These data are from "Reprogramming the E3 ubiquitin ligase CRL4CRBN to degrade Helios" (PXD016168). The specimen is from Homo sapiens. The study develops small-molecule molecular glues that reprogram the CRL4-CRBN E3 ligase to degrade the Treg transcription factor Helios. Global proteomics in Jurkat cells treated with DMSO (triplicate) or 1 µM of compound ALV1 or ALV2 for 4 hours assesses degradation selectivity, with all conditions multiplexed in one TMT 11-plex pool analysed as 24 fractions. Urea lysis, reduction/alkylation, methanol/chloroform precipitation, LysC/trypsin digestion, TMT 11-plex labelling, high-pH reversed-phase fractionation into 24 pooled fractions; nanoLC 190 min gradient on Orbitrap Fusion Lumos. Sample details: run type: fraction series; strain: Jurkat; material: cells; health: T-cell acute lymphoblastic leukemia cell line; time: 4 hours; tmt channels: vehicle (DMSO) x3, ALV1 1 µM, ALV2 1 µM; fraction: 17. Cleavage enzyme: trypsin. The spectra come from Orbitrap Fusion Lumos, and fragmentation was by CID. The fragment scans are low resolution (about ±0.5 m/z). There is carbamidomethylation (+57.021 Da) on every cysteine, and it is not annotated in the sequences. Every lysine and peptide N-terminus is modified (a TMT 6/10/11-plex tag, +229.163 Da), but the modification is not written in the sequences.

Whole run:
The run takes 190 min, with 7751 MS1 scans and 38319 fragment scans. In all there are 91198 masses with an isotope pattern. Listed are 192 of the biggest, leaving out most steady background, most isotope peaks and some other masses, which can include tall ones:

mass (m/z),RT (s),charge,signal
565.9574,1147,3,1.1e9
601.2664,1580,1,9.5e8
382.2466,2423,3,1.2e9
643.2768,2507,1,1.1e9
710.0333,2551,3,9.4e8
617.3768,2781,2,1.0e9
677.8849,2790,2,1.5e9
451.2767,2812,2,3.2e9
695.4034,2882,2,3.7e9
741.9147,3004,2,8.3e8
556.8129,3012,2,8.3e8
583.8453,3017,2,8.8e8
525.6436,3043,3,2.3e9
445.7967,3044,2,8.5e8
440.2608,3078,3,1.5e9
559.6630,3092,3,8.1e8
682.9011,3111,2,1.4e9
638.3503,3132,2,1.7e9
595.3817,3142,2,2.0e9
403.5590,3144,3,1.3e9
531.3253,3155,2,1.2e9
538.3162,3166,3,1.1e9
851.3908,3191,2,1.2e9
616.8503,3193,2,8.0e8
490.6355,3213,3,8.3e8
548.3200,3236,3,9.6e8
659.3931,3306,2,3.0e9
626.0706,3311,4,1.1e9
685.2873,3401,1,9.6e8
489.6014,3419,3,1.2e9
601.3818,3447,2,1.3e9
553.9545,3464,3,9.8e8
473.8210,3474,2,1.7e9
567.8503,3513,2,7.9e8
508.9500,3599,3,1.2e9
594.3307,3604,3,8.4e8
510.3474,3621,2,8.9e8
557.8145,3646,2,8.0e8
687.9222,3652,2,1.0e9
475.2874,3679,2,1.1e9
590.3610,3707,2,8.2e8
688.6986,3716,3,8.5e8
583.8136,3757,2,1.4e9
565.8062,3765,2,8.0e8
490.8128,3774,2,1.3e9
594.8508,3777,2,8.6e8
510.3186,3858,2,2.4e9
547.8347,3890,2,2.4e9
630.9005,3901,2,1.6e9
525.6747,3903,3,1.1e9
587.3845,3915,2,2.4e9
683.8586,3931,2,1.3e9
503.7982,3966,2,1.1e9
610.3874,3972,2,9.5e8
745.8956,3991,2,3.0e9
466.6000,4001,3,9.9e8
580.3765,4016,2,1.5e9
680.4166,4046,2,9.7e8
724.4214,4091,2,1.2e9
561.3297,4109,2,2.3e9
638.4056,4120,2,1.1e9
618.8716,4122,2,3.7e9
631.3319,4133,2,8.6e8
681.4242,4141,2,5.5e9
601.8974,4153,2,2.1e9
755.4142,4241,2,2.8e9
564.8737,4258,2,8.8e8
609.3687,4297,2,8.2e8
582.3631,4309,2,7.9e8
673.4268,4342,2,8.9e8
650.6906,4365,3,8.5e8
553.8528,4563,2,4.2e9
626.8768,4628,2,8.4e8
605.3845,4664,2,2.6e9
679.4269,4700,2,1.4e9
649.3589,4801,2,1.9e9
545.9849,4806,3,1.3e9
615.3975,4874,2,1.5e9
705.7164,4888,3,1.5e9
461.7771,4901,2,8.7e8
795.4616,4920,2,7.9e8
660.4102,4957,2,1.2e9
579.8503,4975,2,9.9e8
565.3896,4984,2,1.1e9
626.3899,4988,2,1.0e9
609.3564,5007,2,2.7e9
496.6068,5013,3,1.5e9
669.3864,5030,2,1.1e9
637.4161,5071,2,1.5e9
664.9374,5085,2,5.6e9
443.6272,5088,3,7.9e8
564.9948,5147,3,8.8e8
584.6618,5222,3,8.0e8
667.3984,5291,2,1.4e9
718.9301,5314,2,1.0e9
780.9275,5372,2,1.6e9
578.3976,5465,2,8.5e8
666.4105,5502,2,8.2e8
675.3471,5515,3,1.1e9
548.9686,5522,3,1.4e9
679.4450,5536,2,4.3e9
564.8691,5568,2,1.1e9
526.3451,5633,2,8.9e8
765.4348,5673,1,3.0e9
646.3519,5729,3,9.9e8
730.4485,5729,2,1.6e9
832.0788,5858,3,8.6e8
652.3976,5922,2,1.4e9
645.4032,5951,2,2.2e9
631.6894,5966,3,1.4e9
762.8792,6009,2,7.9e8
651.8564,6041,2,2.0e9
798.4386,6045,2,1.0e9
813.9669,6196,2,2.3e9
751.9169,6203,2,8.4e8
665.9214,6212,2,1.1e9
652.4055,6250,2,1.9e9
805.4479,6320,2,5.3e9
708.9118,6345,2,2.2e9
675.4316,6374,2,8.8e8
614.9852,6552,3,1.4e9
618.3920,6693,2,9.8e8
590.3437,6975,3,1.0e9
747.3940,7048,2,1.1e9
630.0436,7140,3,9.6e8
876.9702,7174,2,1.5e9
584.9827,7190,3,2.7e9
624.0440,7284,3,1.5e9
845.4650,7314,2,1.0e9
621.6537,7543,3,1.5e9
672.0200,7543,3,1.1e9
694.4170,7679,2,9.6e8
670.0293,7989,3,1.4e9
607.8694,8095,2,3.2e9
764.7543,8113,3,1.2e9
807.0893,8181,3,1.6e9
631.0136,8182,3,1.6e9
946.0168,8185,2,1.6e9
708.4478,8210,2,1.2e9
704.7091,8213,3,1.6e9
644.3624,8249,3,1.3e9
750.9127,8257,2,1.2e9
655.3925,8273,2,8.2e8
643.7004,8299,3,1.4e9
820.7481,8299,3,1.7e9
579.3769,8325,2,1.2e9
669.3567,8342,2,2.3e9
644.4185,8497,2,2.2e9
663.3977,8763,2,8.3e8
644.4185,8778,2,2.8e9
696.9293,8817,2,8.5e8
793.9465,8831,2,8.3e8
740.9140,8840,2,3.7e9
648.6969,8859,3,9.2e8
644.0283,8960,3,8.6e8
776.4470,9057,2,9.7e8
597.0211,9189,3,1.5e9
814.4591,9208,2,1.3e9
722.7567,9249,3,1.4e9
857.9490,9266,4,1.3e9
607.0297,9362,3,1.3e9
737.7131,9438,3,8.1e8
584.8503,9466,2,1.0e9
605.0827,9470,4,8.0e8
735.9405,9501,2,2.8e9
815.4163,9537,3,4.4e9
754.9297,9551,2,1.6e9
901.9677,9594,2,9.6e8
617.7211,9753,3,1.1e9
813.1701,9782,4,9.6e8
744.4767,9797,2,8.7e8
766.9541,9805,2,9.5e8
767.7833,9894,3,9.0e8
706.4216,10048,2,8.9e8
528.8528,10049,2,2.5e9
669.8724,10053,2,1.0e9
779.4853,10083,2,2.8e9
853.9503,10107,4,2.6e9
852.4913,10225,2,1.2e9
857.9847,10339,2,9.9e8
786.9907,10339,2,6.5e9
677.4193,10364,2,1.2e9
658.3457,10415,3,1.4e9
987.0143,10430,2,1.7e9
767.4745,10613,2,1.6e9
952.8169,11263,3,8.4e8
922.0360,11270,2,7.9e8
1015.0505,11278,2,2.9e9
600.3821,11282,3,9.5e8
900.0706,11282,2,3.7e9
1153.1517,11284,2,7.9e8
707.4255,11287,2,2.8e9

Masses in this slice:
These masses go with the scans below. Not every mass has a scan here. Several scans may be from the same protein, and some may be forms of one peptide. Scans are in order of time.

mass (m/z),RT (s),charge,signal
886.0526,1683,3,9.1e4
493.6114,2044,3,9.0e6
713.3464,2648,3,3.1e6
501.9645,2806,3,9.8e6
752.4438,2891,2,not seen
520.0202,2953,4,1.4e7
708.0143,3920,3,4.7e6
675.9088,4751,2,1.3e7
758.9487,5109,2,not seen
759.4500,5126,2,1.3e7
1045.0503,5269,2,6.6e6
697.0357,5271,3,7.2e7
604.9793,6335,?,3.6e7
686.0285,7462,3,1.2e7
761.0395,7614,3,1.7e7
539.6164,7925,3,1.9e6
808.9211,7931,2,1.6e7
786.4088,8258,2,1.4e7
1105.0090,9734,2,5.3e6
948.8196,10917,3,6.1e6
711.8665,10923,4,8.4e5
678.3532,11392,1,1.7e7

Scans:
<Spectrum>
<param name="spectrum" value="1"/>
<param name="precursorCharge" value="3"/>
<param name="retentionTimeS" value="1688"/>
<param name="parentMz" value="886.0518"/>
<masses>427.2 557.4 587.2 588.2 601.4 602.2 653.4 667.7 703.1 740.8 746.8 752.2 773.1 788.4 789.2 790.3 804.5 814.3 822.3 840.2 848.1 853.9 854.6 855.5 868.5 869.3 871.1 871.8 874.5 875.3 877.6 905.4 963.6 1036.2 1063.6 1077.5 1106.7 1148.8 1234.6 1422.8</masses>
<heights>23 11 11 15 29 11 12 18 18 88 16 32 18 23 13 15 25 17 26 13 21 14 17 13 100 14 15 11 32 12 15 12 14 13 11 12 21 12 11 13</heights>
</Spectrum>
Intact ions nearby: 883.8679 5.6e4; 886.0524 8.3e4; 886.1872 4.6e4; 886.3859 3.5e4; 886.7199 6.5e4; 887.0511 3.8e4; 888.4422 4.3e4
Sequences that fit:
- DVLSCTGTSNSASANSSGGSCPSSH 99%
Matched peaks: y4 (427.2); b3 (557.4); y5 (587.2); y14²⁺ (653.4); b12-H2O²⁺ (703.1); y8 (788.4); b5 (804.5); y18²⁺ or b15²⁺ (848.1); a6 (877.6); b6 (905.4); b18²⁺ (963.6); b8 (1063.6); b21-H2O²⁺ or y23²⁺ (1106.7); y13 (1234.6); b12 (1422.8)

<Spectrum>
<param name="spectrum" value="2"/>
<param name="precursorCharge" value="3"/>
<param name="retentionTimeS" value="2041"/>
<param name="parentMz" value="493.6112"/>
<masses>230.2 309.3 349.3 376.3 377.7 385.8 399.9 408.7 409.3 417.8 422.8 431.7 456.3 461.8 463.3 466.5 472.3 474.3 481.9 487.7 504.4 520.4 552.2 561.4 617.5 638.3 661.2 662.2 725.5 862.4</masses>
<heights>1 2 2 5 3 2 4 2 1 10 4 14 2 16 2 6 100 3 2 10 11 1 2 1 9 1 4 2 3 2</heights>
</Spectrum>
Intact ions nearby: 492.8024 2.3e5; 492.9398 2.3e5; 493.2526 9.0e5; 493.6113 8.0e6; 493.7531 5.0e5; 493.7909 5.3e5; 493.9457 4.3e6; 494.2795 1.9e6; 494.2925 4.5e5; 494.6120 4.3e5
Sequences that fit:
- FM[+15.9949]NSHLQK 99%
Matched peaks: y1 (376.3); y4²⁺ (377.7); b5-H2O²⁺ (422.8); b5²⁺ (431.7); precursor-H2O³⁺ (487.7); y2 (504.4); y3 (617.5); b4 (725.5); b5 (862.4)

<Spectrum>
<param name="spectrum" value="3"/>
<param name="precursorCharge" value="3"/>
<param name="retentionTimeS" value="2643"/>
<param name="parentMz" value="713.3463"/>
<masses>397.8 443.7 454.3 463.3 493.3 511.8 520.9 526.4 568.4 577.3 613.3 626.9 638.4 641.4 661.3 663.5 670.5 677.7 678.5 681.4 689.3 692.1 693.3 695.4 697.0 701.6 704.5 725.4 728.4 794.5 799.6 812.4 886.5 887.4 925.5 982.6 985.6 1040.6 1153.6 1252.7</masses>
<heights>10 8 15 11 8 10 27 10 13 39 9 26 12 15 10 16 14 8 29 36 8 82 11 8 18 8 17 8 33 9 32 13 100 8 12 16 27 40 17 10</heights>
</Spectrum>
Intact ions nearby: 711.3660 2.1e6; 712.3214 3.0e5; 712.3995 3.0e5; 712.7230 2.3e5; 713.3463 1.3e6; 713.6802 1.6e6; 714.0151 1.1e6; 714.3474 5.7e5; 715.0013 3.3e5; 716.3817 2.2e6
Sequences that fit:
- SSSM[+15.9949]SSIDLVSASDDVHR 99%
Matched peaks: a3 (463.3); y9²⁺ (493.3); b8²⁺ (520.9); y4 (526.4); b9-H2O²⁺ (568.4); b9²⁺ (577.3); b10²⁺ (626.9); b4 (638.4); y5 (641.4); b11²⁺ (670.5); b12-H2O²⁺ (697.0); b5 (725.4); y6 (728.4); b6-H2O (794.5); y7 (799.6); b6 (812.4); y8 (886.5); y8 iso1 (887.4); b7 (925.5); b17²⁺ (982.6); y9 (985.6); b8 (1040.6); b9 (1153.6); b10 (1252.7)

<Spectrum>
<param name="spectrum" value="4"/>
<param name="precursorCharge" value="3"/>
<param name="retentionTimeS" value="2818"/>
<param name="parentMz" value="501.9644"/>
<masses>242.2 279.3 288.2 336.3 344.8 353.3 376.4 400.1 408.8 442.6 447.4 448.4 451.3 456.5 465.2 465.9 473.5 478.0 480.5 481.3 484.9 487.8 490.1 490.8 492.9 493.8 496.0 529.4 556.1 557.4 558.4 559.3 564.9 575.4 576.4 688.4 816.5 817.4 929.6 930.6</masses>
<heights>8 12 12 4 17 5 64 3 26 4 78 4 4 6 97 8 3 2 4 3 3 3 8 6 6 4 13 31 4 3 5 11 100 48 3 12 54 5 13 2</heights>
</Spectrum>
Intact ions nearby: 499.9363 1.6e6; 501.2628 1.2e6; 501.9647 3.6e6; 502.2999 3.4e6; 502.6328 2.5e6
Sequences that fit:
- EVTEQLQAK 65%
- ETVEQLQAK 25%
Matched peaks (best match): y3²⁺ (288.2); y4²⁺ or b4²⁺ (344.8); y1 (376.4); y5²⁺ or b5²⁺ (408.8); y2 (447.4); y2 iso1 (448.4); b6²⁺ (465.2); y6²⁺ (473.5); precursor-H2O³⁺ (496.0); b7²⁺ (529.4); y3-H2O (557.4); y3-NH3 (558.4); b3 (559.3); b8²⁺ (564.9); y3 (575.4); y3 iso1 (576.4); b4 or y4 (688.4); y5 or b5 (816.5); b6 (929.6); b6 iso1 (930.6)

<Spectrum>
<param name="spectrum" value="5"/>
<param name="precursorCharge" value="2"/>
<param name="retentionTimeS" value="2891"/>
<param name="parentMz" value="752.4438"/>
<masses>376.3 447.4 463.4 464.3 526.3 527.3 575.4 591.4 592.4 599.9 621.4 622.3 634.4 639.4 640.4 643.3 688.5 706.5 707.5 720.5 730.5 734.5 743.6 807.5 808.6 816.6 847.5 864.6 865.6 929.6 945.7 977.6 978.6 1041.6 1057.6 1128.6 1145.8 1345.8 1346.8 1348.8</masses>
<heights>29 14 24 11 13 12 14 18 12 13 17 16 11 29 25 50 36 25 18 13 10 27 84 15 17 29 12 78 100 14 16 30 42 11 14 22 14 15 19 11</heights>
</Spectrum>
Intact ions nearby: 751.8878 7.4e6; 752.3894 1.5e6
Sequences that fit:
- EVTEQLQAK 70%
- ETVEQLQAK 20%
Matched peaks (best match): y1 (376.3); y2 (447.4); y3 (575.4); y4 (688.5); precursor-H2O²⁺ (743.6); y5 (816.6); b6 (929.6); y6 (945.7); b7 (1057.6); b8 (1128.6); y8 (1145.8)

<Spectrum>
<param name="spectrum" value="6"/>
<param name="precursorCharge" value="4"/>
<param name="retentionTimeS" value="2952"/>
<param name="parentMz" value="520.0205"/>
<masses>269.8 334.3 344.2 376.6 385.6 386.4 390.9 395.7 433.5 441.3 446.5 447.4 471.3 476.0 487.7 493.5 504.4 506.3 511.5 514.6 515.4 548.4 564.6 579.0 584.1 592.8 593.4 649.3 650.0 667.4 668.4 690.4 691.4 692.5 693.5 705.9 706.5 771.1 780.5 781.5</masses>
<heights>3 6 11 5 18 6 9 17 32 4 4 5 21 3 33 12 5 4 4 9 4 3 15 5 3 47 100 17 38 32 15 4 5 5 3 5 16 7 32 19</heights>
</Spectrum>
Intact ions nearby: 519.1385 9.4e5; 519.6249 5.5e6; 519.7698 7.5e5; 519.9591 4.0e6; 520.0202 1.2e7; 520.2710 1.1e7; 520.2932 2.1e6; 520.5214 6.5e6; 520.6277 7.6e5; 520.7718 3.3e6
Sequences that fit:
- NPPELIGVHCTHGFNR 99%
Matched peaks: b1 (344.2); b5²⁺ (390.9); y10³⁺ (395.7); y11³⁺ (433.5); b2 (441.3); y12³⁺ (471.3); y4 (493.5); y8²⁺ (514.6); y9²⁺ (564.6); y10²⁺ (592.8); y11²⁺ or b4-H2O (649.3); b4 (667.4); b4 iso1 (668.4); y12²⁺ (705.9); b5 (780.5); b5 iso1 (781.5)

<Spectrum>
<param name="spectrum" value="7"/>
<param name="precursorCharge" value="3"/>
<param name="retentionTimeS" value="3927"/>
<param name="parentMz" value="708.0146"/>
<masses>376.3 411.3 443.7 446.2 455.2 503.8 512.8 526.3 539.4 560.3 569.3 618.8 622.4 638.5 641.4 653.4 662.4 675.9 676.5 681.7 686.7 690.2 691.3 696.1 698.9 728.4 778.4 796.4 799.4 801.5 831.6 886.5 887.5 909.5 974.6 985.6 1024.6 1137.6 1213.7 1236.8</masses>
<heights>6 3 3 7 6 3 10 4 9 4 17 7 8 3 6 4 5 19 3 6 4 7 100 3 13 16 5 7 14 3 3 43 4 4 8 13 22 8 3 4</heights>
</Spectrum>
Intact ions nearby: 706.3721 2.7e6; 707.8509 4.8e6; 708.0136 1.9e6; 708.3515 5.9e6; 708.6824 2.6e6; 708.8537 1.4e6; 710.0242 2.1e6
Against scan 3, the neutral mass is about 16.00 Da lighter. The peaks in common include that scan's y4, y5, y6, y7, y8 and y9. Shifted by that mass, divided by the ion's charge: that scan's b4 to 622.4, b6 to 796.4, b7 to 909.5, b8 to 1024.6, b8²⁺ to 512.8.
Sequences that fit:
- SSSMSSIDLVSASDDVHR 99%
Matched peaks: a2 (376.3); y3 (411.3); y8²⁺ (443.7); b8²⁺ (512.8); y4 (526.3); b9-H2O²⁺ (560.3); b9²⁺ (569.3); b10²⁺ (618.8); b4 (622.4); y5 (641.4); b11-H2O²⁺ (653.4); b11²⁺ (662.4); b5-H2O (691.3); y6 (728.4); b6-H2O (778.4); b6 (796.4); y7 (799.4); y8 (886.5); y8 iso1 (887.5); b7 (909.5); b17²⁺ (974.6); y9 (985.6); b8 (1024.6); b9 (1137.6); y11 (1213.7); b10 (1236.8)

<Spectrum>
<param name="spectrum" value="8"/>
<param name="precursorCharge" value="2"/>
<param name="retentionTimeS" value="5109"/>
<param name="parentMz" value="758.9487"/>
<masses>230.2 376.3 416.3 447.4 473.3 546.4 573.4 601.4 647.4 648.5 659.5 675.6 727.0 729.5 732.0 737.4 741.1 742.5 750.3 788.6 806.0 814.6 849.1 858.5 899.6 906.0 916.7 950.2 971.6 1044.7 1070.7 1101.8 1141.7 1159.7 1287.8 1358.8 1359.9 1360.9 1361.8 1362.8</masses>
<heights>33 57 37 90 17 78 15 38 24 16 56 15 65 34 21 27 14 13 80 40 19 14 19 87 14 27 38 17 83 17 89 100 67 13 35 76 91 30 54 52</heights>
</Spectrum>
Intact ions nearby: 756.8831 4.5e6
Sequences that fit:
- WGQQEIVAK 99%
Matched peaks: y1 (376.3); b1 (416.3); y2 (447.4); b2 (473.3); y3 (546.4); a3 (573.4); b3 (601.4); y4 (659.5); b4 (729.5); precursor-H2O²⁺ (750.3); y5 (788.6); b5 (858.5); y6-NH3 (899.6); y6 (916.7); b6 (971.6); y7 (1044.7); b7 (1070.7); y8 (1101.8); b8 (1141.7)

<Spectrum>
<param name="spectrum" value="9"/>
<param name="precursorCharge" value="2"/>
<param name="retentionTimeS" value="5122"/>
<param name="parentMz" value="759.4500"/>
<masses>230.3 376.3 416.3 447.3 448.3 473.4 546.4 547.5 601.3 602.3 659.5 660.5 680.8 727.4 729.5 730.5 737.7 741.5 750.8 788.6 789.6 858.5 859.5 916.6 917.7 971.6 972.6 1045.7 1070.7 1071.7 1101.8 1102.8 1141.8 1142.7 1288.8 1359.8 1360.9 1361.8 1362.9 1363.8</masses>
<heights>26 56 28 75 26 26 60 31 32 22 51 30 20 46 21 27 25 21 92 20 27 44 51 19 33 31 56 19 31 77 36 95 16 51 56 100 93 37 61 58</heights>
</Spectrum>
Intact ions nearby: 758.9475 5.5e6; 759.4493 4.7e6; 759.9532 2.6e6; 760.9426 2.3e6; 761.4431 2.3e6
Sequences that fit:
- WGQQEIVAK via the M+1 peak 99%
Matched peaks: y1 (376.3); b1 (416.3); y2 (447.3); y2 iso1 (448.3); b2 (473.4); y3 (546.4); b3 (601.3); y4 (659.5); b4 (729.5); precursor-NH3²⁺ (750.8); y5 (788.6); b5 (858.5); y6 (916.6); b6 (971.6); b7 (1070.7); y8 (1101.8); b8 (1141.8)

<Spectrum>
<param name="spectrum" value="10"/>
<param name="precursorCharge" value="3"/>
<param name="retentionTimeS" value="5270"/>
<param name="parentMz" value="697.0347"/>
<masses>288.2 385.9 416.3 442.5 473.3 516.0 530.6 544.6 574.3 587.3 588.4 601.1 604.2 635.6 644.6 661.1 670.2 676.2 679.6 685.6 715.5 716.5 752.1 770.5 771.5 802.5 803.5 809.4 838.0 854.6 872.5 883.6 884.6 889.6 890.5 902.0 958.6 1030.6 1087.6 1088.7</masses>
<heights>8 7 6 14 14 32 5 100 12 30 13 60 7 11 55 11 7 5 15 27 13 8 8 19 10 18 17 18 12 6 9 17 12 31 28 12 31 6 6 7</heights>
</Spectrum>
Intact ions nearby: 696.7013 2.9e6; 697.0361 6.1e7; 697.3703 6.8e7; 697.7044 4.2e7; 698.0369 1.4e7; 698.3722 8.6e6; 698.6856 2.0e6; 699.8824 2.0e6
Sequences that fit:
- TENPVIM[+15.9949]GLSSQNGQLR 99%
Matched peaks: y2 (288.2); b5²⁺ (385.9); y3 (416.3); y4 (473.3); b7²⁺ (516.0); y10²⁺ (530.6); b8²⁺ (544.6); b3 (574.3); y5 (587.3); y5 iso1 (588.4); b9²⁺ (601.1); y11²⁺ (604.2); b10-H2O²⁺ (635.6); b10²⁺ (644.6); y6 (715.5); b12²⁺ (752.1); b5 (770.5); b5 iso1 (771.5); y7 (802.5); b13²⁺ (809.4); y8-NH3 (872.5); b6 (883.6); b6 iso1 (884.6); y8 (889.6); b7 (1030.6); b8 (1087.6)

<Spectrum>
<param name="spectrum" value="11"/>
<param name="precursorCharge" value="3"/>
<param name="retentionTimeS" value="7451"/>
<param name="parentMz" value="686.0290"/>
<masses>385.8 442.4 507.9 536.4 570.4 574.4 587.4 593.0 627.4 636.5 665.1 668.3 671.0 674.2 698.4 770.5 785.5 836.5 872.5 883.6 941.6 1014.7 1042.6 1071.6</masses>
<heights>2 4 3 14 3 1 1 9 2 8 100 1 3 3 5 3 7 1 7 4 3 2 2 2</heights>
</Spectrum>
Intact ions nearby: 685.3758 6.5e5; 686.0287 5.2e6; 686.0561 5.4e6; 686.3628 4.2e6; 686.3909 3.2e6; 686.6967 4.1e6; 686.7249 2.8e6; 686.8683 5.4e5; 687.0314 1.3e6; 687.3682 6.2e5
Sequences that fit:
- TENPVIMGLSSQN[-17.0265]GQLR 45%
- TENPVIMGLSSQ[-17.0265]NGQLR 10%
- TENPVIMGLSSQNGQ[-17.0265]LR 10%
Matched peaks (best match): b7²⁺ (507.9); b8²⁺ (536.4); y5 (570.4); b3 (574.4); b9²⁺ (593.0); b10-H2O²⁺ (627.4); b10²⁺ (636.5); b11-H2O²⁺ (671.0); y6 (698.4); b5 (770.5); y7 (785.5); y8 (872.5); b6 (883.6); b16²⁺ (941.6); b7 (1014.7); y10 (1042.6); b8 (1071.6)

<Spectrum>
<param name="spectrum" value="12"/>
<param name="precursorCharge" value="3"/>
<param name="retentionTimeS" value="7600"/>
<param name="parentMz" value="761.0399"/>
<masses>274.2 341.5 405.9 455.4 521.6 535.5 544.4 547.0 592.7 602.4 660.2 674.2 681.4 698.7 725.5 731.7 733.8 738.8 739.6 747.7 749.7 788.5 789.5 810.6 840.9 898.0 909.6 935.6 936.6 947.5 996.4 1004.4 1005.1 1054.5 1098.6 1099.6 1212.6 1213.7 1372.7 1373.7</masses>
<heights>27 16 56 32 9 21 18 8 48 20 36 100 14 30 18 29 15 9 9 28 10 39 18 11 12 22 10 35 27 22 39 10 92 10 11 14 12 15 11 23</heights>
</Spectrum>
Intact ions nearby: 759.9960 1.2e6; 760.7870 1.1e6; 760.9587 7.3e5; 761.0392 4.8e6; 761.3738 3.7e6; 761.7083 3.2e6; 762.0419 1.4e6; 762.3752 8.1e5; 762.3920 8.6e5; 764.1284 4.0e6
Sequences that fit:
- GVTGHEVCNYFWNVDVR 99%
Matched peaks: y2 (274.2); b5²⁺ (341.5); b6²⁺ (405.9); b7²⁺ (455.4); b8²⁺ (535.5); b4 (544.4); b9²⁺ (592.7); y5 (602.4); b10²⁺ (674.2); b5 (681.4); b11²⁺ (747.7); y6 (788.5); y6 iso1 (789.5); b6 (810.6); b7 (909.6); y7 (935.6); y7 iso1 (936.6); b15²⁺ (1004.4); b16²⁺ (1054.5); y8 (1098.6); y9 (1212.6); y10 (1372.7)

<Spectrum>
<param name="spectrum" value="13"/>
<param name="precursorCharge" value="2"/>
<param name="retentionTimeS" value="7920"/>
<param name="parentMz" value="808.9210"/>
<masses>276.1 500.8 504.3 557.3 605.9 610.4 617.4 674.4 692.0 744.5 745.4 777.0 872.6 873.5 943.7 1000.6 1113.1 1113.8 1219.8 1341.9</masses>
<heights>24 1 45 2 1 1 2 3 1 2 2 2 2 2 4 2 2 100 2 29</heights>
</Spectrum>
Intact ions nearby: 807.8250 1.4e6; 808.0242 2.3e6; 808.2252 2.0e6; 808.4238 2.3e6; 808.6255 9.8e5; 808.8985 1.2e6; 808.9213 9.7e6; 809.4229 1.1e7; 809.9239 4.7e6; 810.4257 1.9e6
Sequences that fit:
- AVSTGVQAGIPMPC 90%
Matched peaks: y2 (276.1); y4 (504.3); y5 (617.4); y6 (674.4); b6 (744.5); b7 (872.6); y8 (873.5); b8 (943.7); b9 (1000.6); b10 (1113.8); b12 (1341.9)

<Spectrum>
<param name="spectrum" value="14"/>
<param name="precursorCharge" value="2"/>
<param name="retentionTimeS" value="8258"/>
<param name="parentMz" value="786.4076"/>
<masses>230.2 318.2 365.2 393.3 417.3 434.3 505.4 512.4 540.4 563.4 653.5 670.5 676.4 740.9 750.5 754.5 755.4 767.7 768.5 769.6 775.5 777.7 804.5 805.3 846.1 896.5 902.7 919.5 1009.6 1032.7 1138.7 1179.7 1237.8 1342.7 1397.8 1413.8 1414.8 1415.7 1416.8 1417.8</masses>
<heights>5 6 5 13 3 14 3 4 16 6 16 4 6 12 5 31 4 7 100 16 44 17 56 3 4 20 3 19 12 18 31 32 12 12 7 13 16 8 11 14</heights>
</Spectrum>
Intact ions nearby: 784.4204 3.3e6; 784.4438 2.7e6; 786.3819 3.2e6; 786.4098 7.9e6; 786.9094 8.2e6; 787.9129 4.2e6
Sequences that fit:
- YFLDQIEVCR 99%
Matched peaks: y2-NH3 (318.2); a1 (365.2); b1 (393.3); y3-NH3 (417.3); y3 (434.3); a2 (512.4); b2 (540.4); y4 (563.4); b3 (653.5); y5 (676.4); b4-H2O (750.5); b4 (768.5); b4 iso1 (769.6); precursor-H2O²⁺ (777.7); y6 (804.5); y6 iso1 (805.3); b5 (896.5); y7 (919.5); b6 (1009.6); y8 (1032.7); b7 (1138.7); y9 (1179.7); b8 (1237.8); b9 (1397.8)

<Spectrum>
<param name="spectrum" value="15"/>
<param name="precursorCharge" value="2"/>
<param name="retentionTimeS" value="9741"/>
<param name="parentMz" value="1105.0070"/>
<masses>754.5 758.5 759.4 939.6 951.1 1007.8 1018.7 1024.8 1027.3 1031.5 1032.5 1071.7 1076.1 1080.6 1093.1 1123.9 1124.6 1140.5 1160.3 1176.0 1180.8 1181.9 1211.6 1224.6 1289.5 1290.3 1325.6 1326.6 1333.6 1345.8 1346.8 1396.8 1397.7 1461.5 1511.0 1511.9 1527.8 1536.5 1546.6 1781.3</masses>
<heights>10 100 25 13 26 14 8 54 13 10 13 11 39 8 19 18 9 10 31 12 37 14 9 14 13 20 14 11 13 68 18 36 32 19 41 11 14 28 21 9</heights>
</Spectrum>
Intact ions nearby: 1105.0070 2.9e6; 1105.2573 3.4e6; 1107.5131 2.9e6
Sequences that fit: unknown

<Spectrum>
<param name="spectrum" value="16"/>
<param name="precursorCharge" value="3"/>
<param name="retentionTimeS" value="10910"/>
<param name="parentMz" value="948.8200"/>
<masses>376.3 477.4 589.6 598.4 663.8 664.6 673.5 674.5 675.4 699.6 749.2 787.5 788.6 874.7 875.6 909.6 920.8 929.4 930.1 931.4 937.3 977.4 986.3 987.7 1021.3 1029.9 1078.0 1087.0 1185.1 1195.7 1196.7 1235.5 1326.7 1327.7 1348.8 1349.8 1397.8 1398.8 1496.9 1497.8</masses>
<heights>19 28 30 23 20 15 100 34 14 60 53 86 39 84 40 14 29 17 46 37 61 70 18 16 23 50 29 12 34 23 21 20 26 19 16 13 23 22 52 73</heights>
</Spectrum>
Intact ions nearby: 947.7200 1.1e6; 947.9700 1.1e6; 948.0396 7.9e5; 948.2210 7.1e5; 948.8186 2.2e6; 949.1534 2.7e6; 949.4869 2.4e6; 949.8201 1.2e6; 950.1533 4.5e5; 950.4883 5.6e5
Sequences that fit:
- SFPNAYNTAMAVCNSISNPVTK 99%
Matched peaks: y1 (376.3); y2 (477.4); b9²⁺ (598.4); y4 (673.5); y4 iso1 (674.5); b11²⁺ (699.6); b12²⁺ (749.2); y5 (787.5); y5 iso1 (788.6); y6 (874.7); y6 iso1 (875.6); b6 (909.6); b15-H2O²⁺ (920.8); b15²⁺ (929.4); b16²⁺ (986.3); y7 (987.7); b17²⁺ (1029.9); b18²⁺ (1087.0); b9 (1195.7); b9 iso1 (1196.7); b21²⁺ (1235.5); b10 (1326.7); b10 iso1 (1327.7); y10 (1348.8); y10 iso1 (1349.8); b11 (1397.8); b11 iso1 (1398.8); b12 (1496.9)

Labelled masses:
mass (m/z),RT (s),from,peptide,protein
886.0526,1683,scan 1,DVLSCTGTSNSASANSSGGSCPSSH,NCOA1
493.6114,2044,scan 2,FM[+15.9949]NSHLQK,DDX6
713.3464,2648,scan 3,SSSM[+15.9949]SSIDLVSASDDVHR,CERT1
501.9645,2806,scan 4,EVTEQLQAK (uncertain),-
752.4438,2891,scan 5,EVTEQLQAK (uncertain),-
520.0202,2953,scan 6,NPPELIGVHCTHGFNR,RNGTT
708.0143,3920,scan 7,SSSMSSIDLVSASDDVHR,CERT1
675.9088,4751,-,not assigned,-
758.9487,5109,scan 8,WGQQEIVAK,PIK3CG
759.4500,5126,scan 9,WGQQEIVAK via the M+1 peak,PIK3CG
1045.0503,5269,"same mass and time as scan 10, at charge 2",TENPVIM[+15.9949]GLSSQNGQLR,DDX6
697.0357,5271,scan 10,TENPVIM[+15.9949]GLSSQNGQLR,DDX6
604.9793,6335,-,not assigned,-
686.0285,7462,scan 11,TENPVIMGLSSQN[-17.0265]GQLR (only a guess),"DDX6, if the peptide is right"
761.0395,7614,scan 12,GVTGHEVCNYFWNVDVR,CERT1
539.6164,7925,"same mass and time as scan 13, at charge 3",AVSTGVQAGIPMPC,PGD
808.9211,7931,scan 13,AVSTGVQAGIPMPC,PGD
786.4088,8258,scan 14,YFLDQIEVCR,PIK3CG
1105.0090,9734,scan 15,not assigned,-
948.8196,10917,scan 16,SFPNAYNTAMAVCNSISNPVTK,RNGTT
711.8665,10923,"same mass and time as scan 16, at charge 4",SFPNAYNTAMAVCNSISNPVTK,RNGTT
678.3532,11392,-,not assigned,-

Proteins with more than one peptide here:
- Scans 2 and 10: 2 peptides of Probable ATP-dependent RNA helicase DDX6 (DDX6, P26196). These scans cover residues 6-22 and 287-294 of its 483 residues. Scan 11 may belong here too.
- Scans 3, 7 and 12: 2 peptides of Ceramide transfer protein (CERT1, Q9Y5P4). These scans cover residues 375-392 and 452-468 of its 624 residues.
- Scans 6 and 16: 2 peptides of mRNA-capping enzyme (RNGTT, O60942). These scans cover residues 117-132 and 534-555 of its 597 residues.
- Scans 8, 9 and 14: 2 peptides of Phosphatidylinositol 4,5-bisphosphate 3-kinase catalytic subunit gamma isoform (PIK3CG, P48736). These scans cover residues 598-606 and 1067-1076 of its 1102 residues.